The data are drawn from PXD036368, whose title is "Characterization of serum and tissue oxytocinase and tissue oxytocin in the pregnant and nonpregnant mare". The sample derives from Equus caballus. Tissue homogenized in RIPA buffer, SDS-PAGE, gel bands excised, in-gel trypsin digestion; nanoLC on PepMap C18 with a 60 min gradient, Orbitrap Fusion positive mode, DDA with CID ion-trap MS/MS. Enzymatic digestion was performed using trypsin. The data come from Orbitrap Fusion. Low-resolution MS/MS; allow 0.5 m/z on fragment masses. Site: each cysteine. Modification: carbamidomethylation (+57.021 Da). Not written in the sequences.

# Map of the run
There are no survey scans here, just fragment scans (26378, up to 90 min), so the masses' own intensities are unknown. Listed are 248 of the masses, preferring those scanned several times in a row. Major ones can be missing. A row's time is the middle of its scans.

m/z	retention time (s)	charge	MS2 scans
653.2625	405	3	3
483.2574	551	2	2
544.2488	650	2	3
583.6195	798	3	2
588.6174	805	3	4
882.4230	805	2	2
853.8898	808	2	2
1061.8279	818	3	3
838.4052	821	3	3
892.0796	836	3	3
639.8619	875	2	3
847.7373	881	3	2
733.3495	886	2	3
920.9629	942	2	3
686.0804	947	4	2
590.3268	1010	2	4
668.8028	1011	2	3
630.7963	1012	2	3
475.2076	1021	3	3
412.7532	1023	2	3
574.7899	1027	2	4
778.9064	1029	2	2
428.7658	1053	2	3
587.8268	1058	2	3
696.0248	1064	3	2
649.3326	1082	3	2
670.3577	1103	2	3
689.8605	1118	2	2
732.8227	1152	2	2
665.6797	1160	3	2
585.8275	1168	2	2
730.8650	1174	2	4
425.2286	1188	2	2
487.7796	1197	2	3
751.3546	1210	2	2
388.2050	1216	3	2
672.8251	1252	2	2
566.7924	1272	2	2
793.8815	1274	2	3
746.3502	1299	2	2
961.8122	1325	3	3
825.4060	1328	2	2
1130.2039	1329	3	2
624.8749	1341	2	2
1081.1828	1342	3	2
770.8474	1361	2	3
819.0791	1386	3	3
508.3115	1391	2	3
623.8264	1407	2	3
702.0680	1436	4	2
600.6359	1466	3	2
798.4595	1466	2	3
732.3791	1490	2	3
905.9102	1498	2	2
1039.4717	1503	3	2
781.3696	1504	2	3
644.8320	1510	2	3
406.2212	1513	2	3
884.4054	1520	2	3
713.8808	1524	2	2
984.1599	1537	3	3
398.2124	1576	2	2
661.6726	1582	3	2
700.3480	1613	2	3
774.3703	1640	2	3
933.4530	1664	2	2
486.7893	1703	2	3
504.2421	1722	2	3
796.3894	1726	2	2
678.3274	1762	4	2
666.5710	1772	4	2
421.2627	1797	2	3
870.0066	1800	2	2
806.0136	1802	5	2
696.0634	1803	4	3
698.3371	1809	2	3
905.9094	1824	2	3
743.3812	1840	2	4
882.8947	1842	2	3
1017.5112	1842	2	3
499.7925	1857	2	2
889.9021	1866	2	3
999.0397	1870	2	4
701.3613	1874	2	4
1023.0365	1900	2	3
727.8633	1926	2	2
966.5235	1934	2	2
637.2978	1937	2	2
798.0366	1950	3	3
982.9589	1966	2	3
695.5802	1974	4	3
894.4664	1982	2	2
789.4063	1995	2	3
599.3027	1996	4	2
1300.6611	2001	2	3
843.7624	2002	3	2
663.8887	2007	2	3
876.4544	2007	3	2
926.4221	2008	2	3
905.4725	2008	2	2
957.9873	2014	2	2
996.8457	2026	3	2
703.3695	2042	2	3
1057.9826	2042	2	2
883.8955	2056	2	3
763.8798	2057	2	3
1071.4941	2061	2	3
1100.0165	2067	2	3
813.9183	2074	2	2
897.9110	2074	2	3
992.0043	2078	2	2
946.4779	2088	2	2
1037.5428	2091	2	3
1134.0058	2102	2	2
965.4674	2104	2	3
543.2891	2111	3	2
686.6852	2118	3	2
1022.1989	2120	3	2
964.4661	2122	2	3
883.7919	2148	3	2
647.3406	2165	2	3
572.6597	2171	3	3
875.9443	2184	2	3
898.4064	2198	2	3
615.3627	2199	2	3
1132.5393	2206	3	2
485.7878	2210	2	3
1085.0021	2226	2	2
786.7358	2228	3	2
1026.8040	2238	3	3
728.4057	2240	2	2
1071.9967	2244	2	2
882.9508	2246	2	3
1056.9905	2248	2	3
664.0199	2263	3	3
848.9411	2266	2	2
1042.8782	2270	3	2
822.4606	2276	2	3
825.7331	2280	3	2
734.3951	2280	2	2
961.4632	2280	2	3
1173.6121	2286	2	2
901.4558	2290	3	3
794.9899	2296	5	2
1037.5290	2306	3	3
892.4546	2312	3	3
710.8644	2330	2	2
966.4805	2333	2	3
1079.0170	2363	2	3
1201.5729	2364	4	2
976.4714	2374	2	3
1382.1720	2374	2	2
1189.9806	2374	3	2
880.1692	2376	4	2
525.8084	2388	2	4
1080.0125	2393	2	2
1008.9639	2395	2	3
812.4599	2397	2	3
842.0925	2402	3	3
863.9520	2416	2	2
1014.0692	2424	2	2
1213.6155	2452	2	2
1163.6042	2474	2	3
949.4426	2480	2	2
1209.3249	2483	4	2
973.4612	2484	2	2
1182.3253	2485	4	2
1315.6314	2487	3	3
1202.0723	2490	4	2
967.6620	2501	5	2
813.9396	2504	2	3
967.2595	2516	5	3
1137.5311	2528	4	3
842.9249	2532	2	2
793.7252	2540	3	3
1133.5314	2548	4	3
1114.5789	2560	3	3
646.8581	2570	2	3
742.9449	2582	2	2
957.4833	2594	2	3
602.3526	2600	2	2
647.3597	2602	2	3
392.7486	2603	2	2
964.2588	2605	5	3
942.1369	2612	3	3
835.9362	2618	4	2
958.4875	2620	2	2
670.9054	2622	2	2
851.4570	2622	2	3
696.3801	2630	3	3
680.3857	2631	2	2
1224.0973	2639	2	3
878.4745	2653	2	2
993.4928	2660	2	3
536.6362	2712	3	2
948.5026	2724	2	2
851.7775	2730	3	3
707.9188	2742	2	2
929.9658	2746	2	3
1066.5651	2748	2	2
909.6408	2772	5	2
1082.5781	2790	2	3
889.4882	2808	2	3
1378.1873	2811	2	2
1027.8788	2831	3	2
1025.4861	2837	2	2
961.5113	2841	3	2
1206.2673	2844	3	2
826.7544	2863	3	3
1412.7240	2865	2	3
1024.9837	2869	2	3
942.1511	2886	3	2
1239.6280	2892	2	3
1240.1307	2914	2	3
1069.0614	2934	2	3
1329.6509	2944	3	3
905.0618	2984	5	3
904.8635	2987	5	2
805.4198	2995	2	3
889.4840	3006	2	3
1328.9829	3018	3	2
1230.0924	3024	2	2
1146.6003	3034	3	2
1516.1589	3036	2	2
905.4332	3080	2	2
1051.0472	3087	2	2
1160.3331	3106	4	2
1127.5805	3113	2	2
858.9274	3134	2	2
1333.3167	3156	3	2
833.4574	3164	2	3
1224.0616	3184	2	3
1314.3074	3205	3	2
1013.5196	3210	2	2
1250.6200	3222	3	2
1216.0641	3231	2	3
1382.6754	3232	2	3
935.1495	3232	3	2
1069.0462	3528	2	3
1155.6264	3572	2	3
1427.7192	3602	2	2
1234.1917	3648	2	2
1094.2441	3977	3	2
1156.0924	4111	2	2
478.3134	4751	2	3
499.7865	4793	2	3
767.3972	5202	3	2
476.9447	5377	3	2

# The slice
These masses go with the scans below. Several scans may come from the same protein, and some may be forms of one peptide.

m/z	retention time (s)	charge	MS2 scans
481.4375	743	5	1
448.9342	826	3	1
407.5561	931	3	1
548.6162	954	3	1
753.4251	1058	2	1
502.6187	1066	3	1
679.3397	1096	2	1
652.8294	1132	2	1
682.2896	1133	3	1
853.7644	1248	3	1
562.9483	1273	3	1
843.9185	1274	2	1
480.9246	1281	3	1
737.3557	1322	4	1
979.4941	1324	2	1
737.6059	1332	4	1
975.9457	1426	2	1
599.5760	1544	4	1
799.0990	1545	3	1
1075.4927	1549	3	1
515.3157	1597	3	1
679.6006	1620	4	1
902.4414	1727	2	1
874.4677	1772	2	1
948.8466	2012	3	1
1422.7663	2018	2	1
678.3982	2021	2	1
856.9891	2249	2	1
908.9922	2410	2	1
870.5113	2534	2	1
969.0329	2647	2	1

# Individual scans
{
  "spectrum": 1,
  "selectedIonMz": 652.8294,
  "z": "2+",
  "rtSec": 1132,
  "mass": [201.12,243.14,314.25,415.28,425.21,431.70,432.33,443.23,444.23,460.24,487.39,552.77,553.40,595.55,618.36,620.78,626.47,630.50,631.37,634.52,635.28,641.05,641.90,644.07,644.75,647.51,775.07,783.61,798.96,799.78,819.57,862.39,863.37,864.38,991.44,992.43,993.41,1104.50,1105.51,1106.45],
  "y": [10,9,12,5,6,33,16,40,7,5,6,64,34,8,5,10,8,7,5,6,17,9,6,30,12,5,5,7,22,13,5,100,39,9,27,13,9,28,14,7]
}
Ions assigned: 201.12 b2, 314.25 b3, 415.28 a4, 425.21 b4-H2O, 431.70 y8++, 443.23 b4, 444.23 b4 iso1, 460.24 y4, 487.39 y9-H2O++, 552.77 y10++, 618.36 y6, 644.07 parent-H2O++, 862.39 y8, 863.37 y8 iso1, 991.44 y9, 992.43 y9 iso1, 1104.50 y10, 1105.51 y10 iso1
Proposed sequence: TVIEPM[+15.9949]ASDGLR - highly likely

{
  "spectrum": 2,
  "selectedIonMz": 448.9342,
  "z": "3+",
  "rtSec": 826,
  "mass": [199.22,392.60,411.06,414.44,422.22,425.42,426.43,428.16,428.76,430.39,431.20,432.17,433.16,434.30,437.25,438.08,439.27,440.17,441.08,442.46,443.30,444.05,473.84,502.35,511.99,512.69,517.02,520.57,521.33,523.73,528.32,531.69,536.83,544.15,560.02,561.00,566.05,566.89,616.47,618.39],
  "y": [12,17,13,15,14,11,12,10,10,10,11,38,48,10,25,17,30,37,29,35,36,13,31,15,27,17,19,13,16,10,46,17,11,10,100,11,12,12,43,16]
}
Ions assigned: 199.22 a2, 428.16 b8++, 443.30 parent-H2O+++, 502.35 y9++, 560.02 y10++, 616.47 y11++
Proposed sequence: ILDKKGEAVPFK - almost certain

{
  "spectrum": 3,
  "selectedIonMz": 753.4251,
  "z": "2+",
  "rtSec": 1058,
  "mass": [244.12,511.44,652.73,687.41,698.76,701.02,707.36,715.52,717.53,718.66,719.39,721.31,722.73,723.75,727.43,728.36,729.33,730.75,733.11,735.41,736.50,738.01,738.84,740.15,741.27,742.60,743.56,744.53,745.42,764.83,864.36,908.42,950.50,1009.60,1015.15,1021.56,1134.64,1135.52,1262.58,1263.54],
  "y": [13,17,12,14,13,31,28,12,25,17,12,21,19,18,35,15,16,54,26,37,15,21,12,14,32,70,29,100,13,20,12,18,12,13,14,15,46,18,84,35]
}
Ions assigned: 244.12 y2, 511.44 b9++, 744.53 parent-H2O++, 908.42 b8, 1009.60 y9, 1021.56 b9, 1134.64 b10, 1135.52 b10 iso1, 1262.58 b11, 1263.54 b11 iso1
Proposed sequence: RPNEPNSILLQPK - highly likely

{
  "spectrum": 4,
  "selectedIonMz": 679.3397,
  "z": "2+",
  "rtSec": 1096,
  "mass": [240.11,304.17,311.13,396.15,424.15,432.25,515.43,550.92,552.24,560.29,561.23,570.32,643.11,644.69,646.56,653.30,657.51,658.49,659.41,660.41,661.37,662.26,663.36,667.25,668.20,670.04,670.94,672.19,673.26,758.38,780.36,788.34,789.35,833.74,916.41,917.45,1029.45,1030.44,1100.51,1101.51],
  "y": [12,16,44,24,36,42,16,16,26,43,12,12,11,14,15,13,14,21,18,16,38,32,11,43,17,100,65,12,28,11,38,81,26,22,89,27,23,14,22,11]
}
Ions assigned: 240.11 b2-H2O, 304.17 y2, 311.13 b3-H2O, 424.15 b4-H2O, 432.25 y3, 515.43 y8++, 550.92 y9++, 552.24 b5-H2O, 560.29 y4, 561.23 y4 iso1, 570.32 b5, 667.25 b6-H2O, 670.04 parent-H2O++, 673.26 y5, 780.36 b7-H2O, 788.34 y6, 789.35 y6 iso1, 916.41 y7, 917.45 y7 iso1, 1029.45 y8, 1030.44 y8 iso1, 1100.51 y9, 1101.51 y9 iso1
Proposed sequence: EQALQDLQQER - almost certain

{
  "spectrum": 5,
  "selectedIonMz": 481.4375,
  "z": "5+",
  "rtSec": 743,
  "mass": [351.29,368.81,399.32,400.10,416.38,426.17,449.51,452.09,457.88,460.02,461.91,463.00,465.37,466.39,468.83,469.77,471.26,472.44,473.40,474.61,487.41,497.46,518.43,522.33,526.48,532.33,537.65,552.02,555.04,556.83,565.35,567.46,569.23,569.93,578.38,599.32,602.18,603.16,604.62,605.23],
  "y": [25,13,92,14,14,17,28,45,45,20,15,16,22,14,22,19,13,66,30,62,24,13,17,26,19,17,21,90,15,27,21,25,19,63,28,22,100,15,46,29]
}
Ions assigned: 416.38 y3, 487.41 y4, 555.04 y11++, 599.32 b5, 604.62 b11++
Proposed sequence: HYQAVHDAGNDSGHGGEALALKR - almost certain

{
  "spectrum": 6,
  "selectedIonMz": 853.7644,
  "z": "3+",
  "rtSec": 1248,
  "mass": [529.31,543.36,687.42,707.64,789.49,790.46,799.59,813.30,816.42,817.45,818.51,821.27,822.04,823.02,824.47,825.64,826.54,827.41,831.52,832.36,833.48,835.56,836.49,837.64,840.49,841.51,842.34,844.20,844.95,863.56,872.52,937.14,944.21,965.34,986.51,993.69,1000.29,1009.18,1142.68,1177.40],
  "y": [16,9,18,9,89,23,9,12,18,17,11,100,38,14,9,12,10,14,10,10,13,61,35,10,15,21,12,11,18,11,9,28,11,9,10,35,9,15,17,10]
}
Ions assigned: 543.36 y5, 687.42 y7, 816.42 y8 or y16++, 824.47 b8-NH3, 841.51 b8, 842.34 b8 iso1, 863.56 b17-H2O++, 872.52 b17++, 937.14 b18++, 1009.18 b20++, 1142.68 b23++
Proposed sequence: SSQLTKPVSGQEVSESVEGSPAVEK - highly likely

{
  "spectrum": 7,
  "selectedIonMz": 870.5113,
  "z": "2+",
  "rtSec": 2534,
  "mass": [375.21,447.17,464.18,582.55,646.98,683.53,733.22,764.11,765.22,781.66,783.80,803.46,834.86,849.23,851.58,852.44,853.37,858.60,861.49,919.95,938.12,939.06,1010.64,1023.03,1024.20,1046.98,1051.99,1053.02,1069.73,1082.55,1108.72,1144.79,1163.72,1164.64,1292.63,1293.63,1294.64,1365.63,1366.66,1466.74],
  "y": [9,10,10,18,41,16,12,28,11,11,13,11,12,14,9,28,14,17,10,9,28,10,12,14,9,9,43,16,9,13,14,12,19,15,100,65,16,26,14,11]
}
Ions assigned: 375.21 b3, 683.53 y12++, 733.22 y13++, 861.49 parent-H2O++, 1082.55 b9, 1365.63 y12, 1366.66 y12 iso1, 1466.74 b13
Proposed sequence: FKVPQQLLQGLVDVR - highly likely

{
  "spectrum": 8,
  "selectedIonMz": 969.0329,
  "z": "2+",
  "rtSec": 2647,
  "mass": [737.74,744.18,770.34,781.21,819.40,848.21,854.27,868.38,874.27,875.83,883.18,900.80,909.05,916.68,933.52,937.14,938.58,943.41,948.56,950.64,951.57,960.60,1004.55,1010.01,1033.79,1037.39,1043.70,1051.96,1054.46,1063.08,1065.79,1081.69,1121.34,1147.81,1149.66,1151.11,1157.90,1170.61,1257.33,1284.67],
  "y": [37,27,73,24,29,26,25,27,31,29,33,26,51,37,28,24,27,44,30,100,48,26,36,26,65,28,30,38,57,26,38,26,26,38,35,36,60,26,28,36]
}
Ions assigned: 770.34 y7, 854.27 b8, 883.18 y8, 1037.39 b10-NH3, 1054.46 b10, 1170.61 y11, 1284.67 y12
Proposed sequence: ILDLVVNSISINSAYTSK - highly likely

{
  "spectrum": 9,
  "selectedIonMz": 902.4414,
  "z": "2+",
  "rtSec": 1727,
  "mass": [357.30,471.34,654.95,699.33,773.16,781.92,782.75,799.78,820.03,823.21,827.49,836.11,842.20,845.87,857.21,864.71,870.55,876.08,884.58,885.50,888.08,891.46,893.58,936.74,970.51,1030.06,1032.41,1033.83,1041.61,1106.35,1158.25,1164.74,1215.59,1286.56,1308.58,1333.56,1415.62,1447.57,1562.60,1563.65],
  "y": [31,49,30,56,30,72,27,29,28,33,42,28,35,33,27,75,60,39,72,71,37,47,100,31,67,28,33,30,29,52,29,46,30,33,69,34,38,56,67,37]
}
Ions assigned: 357.30 y3, 471.34 y4, 699.33 y6, 781.92 y13++, 827.49 y7, 845.87 y14++, 893.58 parent-H2O++, 1286.56 y11, 1333.56 b11, 1415.62 y12, 1447.57 b12, 1562.60 y13, 1563.65 y13 iso1
Proposed sequence: IQFENSEEQEVNPLK - almost certain

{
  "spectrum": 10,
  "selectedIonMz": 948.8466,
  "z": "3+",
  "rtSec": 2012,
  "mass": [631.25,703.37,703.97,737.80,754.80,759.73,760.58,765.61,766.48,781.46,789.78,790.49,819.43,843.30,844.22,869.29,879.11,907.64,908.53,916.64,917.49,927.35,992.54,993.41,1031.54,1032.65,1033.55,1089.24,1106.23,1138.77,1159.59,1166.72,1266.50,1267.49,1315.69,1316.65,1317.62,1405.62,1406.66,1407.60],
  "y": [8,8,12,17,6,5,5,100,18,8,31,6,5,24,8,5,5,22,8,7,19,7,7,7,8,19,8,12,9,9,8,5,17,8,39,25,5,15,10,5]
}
Ions assigned: 759.73 y22+++, 765.61 y15++, 781.46 b8, 789.78 b16-H2O++, 843.30 y16++, 879.11 y17++, 907.64 y18++, 992.54 y10, 1031.54 b10, 1032.65 y20++, 1089.24 y21++, 1138.77 y22++, 1159.59 b12, 1166.72 b23++, 1315.69 b13, 1316.65 b13 iso1
Proposed sequence: AVLGEVVLYSGARPPSQQPGPEVPAPTK - highly likely

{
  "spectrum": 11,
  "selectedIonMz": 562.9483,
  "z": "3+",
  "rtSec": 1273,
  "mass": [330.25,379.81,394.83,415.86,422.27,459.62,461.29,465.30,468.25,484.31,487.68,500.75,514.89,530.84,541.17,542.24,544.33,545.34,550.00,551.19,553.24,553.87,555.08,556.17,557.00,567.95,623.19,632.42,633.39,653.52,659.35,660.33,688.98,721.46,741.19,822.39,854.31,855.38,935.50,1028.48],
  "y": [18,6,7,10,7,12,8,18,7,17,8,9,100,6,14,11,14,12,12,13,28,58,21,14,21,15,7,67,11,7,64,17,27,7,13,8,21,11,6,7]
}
Ions assigned: 330.25 y5++, 379.81 y6++, 415.86 b7++, 465.30 b8++, 514.89 b9++, 544.33 y4-H2O, 551.19 y9++, 557.00 parent-H2O+++, 659.35 y5, 660.33 y5 iso1, 1028.48 b9
Proposed sequence: DIKDNPM[+15.9949]VVPLCNR - highly likely

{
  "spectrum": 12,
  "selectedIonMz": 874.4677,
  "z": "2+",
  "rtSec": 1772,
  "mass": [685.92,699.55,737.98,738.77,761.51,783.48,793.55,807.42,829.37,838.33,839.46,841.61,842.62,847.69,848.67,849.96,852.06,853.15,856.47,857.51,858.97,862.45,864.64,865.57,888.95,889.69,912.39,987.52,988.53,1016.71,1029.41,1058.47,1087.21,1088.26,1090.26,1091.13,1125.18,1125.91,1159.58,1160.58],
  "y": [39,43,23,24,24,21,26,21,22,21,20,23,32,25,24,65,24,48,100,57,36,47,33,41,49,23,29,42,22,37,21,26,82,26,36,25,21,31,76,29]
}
Ions assigned: 761.51 b7, 865.57 parent-H2O++, 987.52 y9, 1058.47 y10, 1159.58 y11, 1160.58 y11 iso1
Proposed sequence: LSM[+15.9949]QITALNENLGTVK - highly likely

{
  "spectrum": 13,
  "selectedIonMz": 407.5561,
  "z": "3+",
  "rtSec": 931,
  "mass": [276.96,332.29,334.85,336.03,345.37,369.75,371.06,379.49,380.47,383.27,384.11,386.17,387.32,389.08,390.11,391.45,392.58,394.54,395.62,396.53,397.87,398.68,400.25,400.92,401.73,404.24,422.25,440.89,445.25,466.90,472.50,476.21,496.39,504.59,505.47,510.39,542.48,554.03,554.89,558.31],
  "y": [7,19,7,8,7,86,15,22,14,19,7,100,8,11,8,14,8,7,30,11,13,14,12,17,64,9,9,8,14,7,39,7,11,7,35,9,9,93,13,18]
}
Ions assigned: 332.29 b5++, 400.25 y7++, 401.73 parent-H2O+++, 404.24 b3-H2O, 422.25 b3, 445.25 y4, 542.48 y9++, 558.31 y5
Proposed sequence: HFHIQLSNPK - highly likely

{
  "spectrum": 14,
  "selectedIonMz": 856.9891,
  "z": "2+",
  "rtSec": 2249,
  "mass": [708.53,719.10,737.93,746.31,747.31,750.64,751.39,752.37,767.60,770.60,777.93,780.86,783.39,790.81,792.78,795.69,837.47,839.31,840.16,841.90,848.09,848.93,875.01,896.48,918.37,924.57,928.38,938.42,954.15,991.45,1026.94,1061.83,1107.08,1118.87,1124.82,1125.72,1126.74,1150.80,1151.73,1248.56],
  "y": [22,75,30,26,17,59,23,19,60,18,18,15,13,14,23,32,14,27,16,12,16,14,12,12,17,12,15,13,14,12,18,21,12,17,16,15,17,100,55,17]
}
Ions assigned: 750.64 y13++, 795.69 y8, 848.09 parent-H2O++, 918.37 b7, 924.57 y9
Proposed sequence: NVWIYLEGPGVIKPK - about even

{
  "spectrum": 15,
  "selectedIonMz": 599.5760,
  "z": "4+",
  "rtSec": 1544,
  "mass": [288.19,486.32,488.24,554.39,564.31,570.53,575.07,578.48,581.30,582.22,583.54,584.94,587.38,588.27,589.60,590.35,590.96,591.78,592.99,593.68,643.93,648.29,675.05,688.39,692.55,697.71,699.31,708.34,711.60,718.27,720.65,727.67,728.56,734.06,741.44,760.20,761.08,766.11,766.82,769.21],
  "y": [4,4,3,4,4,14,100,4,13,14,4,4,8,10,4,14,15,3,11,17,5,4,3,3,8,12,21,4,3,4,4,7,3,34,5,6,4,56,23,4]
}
Ions assigned: 288.19 y2, 488.24 y4, 582.22 b11-H2O++ or b11-NH3++, 590.96 b11++, 593.68 b16+++, 643.93 y11++, 708.34 y12++, 711.60 b13++, 718.27 y6, 734.06 y19+++, 766.11 y13++
Proposed sequence: VPLKVQEADEAKLQQTEAELR - almost certain

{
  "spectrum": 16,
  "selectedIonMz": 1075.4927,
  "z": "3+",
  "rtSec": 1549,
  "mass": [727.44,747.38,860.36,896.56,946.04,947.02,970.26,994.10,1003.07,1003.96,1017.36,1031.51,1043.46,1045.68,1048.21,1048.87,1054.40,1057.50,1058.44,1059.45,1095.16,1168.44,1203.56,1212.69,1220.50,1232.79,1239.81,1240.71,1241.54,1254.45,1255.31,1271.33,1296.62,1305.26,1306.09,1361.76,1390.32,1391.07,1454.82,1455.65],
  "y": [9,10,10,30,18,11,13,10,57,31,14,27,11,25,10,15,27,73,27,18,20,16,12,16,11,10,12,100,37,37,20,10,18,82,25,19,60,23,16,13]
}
Ions assigned: 747.38 y7, 860.36 y8, 896.56 y17++, 946.04 y18++, 970.26 y28+++, 1003.07 y19++, 1017.36 b21++, 1095.16 y21++, 1168.44 y22++, 1220.50 b13, 1239.81 b25++, 1240.71 y24++, 1305.26 y25++, 1361.76 y26++, 1390.32 y27++, 1454.82 y28++
Proposed sequence: GGTTEGLEGSM[+15.9949]AINVGNVDKSDSELNNEGSAR - highly likely

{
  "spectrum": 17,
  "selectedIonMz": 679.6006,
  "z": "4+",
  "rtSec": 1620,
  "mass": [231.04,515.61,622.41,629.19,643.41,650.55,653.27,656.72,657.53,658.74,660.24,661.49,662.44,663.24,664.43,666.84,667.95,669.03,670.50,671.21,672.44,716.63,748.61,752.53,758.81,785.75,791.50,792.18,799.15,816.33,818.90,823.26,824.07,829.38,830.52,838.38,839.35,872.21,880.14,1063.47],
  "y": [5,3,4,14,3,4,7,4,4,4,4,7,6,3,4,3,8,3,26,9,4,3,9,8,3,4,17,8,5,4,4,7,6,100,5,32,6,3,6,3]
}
Ions assigned: 231.04 b2, 667.95 y18+++, 748.61 y20+++, 752.53 y14++, 791.50 b14-H2O++ or y21+++, 816.33 y15++, 829.38 y22+++
Proposed sequence: TELENKLQQQSTQAAQELAAEKEK - highly likely

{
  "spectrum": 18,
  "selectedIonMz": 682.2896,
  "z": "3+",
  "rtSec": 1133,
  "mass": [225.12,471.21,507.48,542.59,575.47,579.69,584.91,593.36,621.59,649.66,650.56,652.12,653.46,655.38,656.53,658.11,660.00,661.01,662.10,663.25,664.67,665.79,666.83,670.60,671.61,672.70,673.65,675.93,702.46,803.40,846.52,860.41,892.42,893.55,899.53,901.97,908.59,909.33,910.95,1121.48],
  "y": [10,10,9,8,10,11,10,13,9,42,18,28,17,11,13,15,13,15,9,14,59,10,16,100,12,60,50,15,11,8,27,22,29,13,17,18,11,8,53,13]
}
Ions assigned: 471.21 b4-NH3, 507.48 b8++, 542.59 b9++, 593.36 b10++, 663.25 b12-H2O++, 672.70 b12++, 702.46 y5, 803.40 y6, 860.41 y7, 899.53 y15-H2O++, 908.59 y15++
Proposed sequence: NDEECHLDATGTYTQYK - highly likely

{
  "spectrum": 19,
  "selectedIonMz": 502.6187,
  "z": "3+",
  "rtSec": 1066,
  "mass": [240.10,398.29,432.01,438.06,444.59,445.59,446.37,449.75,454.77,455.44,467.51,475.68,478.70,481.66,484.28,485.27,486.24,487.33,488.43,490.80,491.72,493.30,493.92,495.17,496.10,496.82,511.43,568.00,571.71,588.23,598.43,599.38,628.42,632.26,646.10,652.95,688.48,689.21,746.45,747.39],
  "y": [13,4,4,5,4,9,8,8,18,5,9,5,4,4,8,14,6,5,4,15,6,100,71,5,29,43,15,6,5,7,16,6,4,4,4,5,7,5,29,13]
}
Ions assigned: 398.29 b7++, 454.77 b8++, 485.27 y4, 486.24 y4 iso1, 496.82 parent-H2O+++, 511.43 b9++, 568.00 b10++, 598.43 y5, 599.38 y5 iso1
Proposed sequence: RPNEPNSILLQPK - almost certain

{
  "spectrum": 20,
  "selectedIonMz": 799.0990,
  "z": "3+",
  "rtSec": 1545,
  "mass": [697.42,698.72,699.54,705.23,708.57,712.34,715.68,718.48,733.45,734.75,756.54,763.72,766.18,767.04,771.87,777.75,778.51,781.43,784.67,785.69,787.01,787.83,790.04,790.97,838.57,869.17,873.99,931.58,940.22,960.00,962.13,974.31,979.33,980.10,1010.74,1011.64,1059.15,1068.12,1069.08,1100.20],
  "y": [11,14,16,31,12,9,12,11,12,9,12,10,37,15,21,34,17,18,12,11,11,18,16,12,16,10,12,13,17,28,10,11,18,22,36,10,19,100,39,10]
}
Ions assigned: 708.57 y12++, 718.48 y6, 766.18 y13++ or y20+++, 974.31 y8, 1100.20 y19++
Proposed sequence: VPLKVQEADEAKLQQTEAELR - highly likely

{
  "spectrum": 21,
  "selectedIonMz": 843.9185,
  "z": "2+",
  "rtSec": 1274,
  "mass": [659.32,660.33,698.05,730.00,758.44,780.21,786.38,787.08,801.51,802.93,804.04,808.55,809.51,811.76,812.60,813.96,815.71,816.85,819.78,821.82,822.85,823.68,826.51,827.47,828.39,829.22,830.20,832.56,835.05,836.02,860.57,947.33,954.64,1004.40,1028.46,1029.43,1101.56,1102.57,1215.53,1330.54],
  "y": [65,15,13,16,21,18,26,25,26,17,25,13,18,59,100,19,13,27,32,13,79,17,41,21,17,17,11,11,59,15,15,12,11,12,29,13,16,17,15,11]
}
Ions assigned: 659.32 y5, 660.33 y5 iso1, 730.00 y12++, 758.44 y6, 786.38 y13++, 835.05 parent-H2O++, 1004.40 y8, 1028.46 b9, 1029.43 b9 iso1, 1101.56 y9, 1215.53 y10, 1330.54 y11
Proposed sequence: DIKDNPM[+15.9949]VVPLCNR - almost certain

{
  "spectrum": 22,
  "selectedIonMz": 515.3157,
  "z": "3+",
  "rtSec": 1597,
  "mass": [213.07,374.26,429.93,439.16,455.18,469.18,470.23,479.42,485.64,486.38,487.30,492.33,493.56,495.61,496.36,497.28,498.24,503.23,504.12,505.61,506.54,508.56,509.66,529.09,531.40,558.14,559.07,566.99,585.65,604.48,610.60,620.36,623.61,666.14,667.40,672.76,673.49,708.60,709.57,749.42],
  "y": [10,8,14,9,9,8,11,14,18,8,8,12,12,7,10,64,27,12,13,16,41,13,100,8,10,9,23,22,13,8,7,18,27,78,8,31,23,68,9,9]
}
Ions assigned: 439.16 y7++, 492.33 y4, 495.61 y8++, 509.66 parent-H2O+++, 531.40 y9++, 566.99 y10++, 620.36 y5, 623.61 y11++, 667.40 b7, 672.76 y12++, 708.60 y13++, 749.42 y6
Proposed sequence: KAVLAALKEQGLFR - almost certain

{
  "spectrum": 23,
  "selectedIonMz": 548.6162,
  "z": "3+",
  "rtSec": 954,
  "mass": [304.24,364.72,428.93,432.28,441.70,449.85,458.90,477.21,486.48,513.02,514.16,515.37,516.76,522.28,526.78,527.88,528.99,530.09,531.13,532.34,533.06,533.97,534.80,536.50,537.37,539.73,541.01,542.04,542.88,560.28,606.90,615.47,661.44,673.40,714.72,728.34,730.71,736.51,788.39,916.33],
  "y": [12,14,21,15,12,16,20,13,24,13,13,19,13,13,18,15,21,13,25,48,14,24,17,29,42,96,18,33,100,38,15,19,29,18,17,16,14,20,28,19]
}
Compared with scan 4, this peptide measures about 286.16 Da heavier. Shared peaks include that scan's y2, y3, y4, y5, y6 and y8++.
Ions assigned: 304.24 y2, 364.72 b7++, 428.93 b8++, 432.28 y3, 458.90 y7++, 477.21 b9-H2O++, 486.48 b9++, 515.37 y8++, 533.97 b10-H2O++, 560.28 y4, 606.90 b11++, 673.40 y5, 728.34 b7, 788.39 y6
Proposed sequence: ASKEQALQDLQQER - almost certain

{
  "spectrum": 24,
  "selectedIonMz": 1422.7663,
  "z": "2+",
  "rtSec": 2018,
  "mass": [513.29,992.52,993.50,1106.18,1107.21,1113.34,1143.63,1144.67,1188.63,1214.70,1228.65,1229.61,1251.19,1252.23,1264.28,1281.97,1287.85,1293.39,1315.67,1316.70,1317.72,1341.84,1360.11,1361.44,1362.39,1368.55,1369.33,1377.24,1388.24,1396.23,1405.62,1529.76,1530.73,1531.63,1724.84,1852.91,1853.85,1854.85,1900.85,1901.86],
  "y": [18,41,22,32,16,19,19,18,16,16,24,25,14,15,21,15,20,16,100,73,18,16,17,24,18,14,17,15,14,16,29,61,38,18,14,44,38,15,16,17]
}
Ions assigned: 513.29 y5, 992.52 y10, 993.50 y10 iso1, 1188.63 y23++, 1287.85 a13, 1315.67 b13, 1316.70 b13 iso1, 1529.76 y15, 1530.73 y15 iso1, 1724.84 b17, 1852.91 b18, 1853.85 b18 iso1, 1900.85 y19, 1901.86 y19 iso1
Proposed sequence: AVLGEVVLYSGARPPSQQPGPEVPAPTK - highly likely

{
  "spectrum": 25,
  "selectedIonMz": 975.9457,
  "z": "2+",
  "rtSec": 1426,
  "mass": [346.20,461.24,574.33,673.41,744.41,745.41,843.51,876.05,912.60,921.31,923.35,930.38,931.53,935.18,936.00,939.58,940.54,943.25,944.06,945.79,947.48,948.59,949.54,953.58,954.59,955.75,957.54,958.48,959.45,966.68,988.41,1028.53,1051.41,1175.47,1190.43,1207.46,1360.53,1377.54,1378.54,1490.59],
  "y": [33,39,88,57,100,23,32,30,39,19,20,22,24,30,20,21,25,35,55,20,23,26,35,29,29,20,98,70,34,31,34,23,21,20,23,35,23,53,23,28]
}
Ions assigned: 346.20 y3, 461.24 y4, 574.33 y5, 673.41 y6, 744.41 y7, 745.41 y7 iso1, 843.51 y8, 876.05 y17++, 923.35 b9, 939.58 y9-H2O, 940.54 y9-NH3, 957.54 y9, 958.48 y9 iso1, 966.68 parent-H2O++, 1028.53 y10, 1175.47 y11, 1190.43 b12-NH3, 1207.46 b12, 1360.53 b14-NH3, 1377.54 y13 or b14, 1490.59 b15
Proposed sequence: SLGDNSSDM[+15.9949]ANVAVIDGNR - almost certain

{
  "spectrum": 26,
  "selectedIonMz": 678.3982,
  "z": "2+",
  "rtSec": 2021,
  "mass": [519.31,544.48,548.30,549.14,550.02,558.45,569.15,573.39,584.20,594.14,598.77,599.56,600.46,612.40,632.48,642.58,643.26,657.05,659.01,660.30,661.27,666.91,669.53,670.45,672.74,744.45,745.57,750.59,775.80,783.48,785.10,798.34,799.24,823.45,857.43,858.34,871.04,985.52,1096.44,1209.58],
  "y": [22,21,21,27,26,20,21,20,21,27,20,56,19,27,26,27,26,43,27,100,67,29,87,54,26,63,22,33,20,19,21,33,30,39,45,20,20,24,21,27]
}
Ions assigned: 558.45 y5, 612.40 b6, 669.53 parent-H2O++, 744.45 y7, 745.57 y7 iso1, 798.34 b8, 857.43 y8, 858.34 y8 iso1, 985.52 y9, 1096.44 b11, 1209.58 b12
Proposed sequence: SVALQLADGQILK - almost certain

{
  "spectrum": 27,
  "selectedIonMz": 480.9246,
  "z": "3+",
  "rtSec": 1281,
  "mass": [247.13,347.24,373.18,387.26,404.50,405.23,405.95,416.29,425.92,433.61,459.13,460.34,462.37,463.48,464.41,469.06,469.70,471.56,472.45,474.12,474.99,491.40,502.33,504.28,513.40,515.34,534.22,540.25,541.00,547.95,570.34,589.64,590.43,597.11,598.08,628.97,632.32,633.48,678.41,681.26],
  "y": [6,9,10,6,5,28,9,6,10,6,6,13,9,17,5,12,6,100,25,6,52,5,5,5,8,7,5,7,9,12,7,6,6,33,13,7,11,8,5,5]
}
Ions assigned: 373.18 b7-H2O++, 416.29 y3, 471.56 y7++, 474.99 parent-H2O+++, 513.40 b9++, 515.34 y4, 541.00 y9-H2O++, 678.41 y5
Proposed sequence: RGEVGTYYVQLR - highly likely

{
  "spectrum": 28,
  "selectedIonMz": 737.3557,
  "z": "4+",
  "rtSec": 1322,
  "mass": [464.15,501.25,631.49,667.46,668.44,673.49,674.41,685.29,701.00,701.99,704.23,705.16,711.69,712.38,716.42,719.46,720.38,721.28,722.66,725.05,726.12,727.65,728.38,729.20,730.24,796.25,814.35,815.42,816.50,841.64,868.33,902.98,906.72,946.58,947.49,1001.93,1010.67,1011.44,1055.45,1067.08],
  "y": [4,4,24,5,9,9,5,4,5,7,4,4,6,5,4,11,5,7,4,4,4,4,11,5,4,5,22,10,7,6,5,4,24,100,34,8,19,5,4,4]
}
Ions assigned: 501.25 b5, 631.49 y16+++, 685.29 b7, 814.35 b8, 815.42 b8 iso1, 841.64 y14++, 906.72 y24+++, 946.58 y16++, 1001.93 y17-NH3++ or y17-H2O++, 1010.67 y17++, 1055.45 b10, 1067.08 y18++
Proposed sequence: TQDGVALEIQPLNSQEGM[+15.9949]DNEEKEKK - highly likely

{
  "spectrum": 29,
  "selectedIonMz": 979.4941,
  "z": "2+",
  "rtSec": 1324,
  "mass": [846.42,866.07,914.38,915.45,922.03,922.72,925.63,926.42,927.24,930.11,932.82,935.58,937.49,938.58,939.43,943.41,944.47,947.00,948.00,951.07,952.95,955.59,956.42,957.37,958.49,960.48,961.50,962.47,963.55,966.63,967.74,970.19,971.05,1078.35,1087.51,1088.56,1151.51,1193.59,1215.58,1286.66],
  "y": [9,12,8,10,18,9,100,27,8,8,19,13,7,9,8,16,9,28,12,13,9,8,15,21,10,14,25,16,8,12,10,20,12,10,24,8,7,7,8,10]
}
Ions assigned: 846.42 y7, 866.07 y15++, 930.11 y16++, 1087.51 y9, 1088.56 y9 iso1, 1215.58 y10, 1286.66 y11
Proposed sequence: VQEADEAKLQQTEAELR - highly likely

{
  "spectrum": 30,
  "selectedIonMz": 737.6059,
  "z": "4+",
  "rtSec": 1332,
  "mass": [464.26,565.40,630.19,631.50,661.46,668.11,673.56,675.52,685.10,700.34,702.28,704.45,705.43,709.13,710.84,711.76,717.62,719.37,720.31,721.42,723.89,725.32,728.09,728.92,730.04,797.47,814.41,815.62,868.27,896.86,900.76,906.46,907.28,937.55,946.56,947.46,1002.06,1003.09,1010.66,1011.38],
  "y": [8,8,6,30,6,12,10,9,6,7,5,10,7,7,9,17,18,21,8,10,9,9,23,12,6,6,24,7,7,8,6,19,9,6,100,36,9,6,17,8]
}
Ions assigned: 631.50 y16+++, 661.46 y5, 814.41 b8, 868.27 y23+++, 937.55 y16-H2O++, 946.56 y16++, 1010.66 y17++
Proposed sequence: TQDGVALEIQPLNSQEGM[+15.9949]DNEEKEKK with an M+1 precursor - more likely than not; TQDGVALEIQP[+15.9949]LNSQEGMDNEEKEKK with an M+1 precursor - less likely

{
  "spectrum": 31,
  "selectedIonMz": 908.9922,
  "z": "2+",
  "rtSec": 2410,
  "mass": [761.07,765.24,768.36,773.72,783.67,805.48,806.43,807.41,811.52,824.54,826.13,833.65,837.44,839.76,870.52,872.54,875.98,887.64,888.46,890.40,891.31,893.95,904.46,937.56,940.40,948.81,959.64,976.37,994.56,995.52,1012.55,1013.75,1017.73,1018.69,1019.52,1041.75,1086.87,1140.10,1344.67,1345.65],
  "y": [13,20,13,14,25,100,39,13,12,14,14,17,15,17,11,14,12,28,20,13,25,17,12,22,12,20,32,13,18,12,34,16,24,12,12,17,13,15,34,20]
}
Ions assigned: 805.48 y7, 806.43 y7 iso1, 904.46 y8, 994.56 b10-H2O, 1012.55 b10, 1017.73 y9, 1018.69 y9 iso1, 1344.67 y12, 1345.65 y12 iso1
Proposed sequence: VASTNPTELVPYGLSLR - highly likely

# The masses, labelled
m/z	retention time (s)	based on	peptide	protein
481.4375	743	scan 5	HYQAVHDAGNDSGHGGEALALKR	EEA1
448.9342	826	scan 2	ILDKKGEAVPFK	ATP2B4
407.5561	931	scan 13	HFHIQLSNPK	ITGB4
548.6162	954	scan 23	ASKEQALQDLQQER	EEA1
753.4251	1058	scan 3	RPNEPNSILLQPK	CYBRD1
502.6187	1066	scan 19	RPNEPNSILLQPK	CYBRD1
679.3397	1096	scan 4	EQALQDLQQER	EEA1
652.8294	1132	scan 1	TVIEPM[+15.9949]ASDGLR	ATP2B4
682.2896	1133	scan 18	NDEECHLDATGTYTQYK	ITGB4
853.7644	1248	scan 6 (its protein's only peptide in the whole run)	SSQLTKPVSGQEVSESVEGSPAVEK	CLCC1 (rests on one peptide)
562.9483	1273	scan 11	DIKDNPM[+15.9949]VVPLCNR	VARS1
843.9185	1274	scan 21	DIKDNPM[+15.9949]VVPLCNR	VARS1
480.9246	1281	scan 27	RGEVGTYYVQLR	ITGB4
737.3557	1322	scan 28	TQDGVALEIQPLNSQEGM[+15.9949]DNEEKEKK	ATP2B4
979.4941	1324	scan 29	VQEADEAKLQQTEAELR	VARS1
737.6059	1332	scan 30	TQDGVALEIQPLNSQEGM[+15.9949]DNEEKEKK with an M+1 precursor (site uncertain)	ATP2B4
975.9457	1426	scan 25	SLGDNSSDM[+15.9949]ANVAVIDGNR	ELP1
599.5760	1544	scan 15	VPLKVQEADEAKLQQTEAELR	VARS1
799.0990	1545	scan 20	VPLKVQEADEAKLQQTEAELR	VARS1
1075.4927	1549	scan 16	GGTTEGLEGSM[+15.9949]AINVGNVDKSDSELNNEGSAR	CYBRD1
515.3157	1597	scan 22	KAVLAALKEQGLFR	VARS1
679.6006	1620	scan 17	TELENKLQQQSTQAAQELAAEKEK	EEA1
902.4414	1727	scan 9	IQFENSEEQEVNPLK	ELP1
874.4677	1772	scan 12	LSM[+15.9949]QITALNENLGTVK	EEA1
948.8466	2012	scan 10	AVLGEVVLYSGARPPSQQPGPEVPAPTK	VARS1
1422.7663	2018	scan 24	AVLGEVVLYSGARPPSQQPGPEVPAPTK	VARS1
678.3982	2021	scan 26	SVALQLADGQILK	ELP1
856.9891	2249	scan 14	NVWIYLEGPGVIKPK (uncertain)	F13A1, if the peptide is right
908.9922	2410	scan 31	VASTNPTELVPYGLSLR	ITGB4
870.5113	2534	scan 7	FKVPQQLLQGLVDVR	ABHD6
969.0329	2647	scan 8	ILDLVVNSISINSAYTSK	ATP2B4

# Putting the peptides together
- Scans 1, 2, 8, 28 and 30: 4 peptides of Calcium-transporting ATPase (ATP2B4, A0A9L0R4P2). These scans cover residues 315-340, 500-517, 603-614 and 624-635 of its 1170 residues.
- Scans 3, 16 and 19: 2 peptides of Plasma membrane ascorbate-dependent reductase CYBRD1 (CYBRD1, A0A9L0RGX1). These scans cover residues 277-321 of its 347 residues.
- Scans 4, 5, 12, 17 and 23: 5 peptides of Early endosome antigen 1 (EEA1, A0A3Q2IC79). These scans cover residues 101-123, 785-798, 1031-1054 and 1280-1295 of its 1452 residues.
- Scans 9, 25 and 26: 3 peptides of Elongator complex protein 1 (ELP1, A0A9L0RD68). These scans cover residues 380-398, 488-502 and 568-580 of its 1318 residues.
- Scans 10, 11, 15, 20, 21, 22, 24 and 29: 5 peptides of Valine--tRNA ligase (VARS1, F6UXK2). These scans cover residues 202-229, 639-666 and 1232-1252 of its 1265 residues.
- Scans 13, 18, 27 and 31: 4 peptides of Integrin beta (ITGB4, A0A9L0RKR0). These scans cover residues 284-300, 402-413, 808-824 and 1079-1088 of its 1825 residues.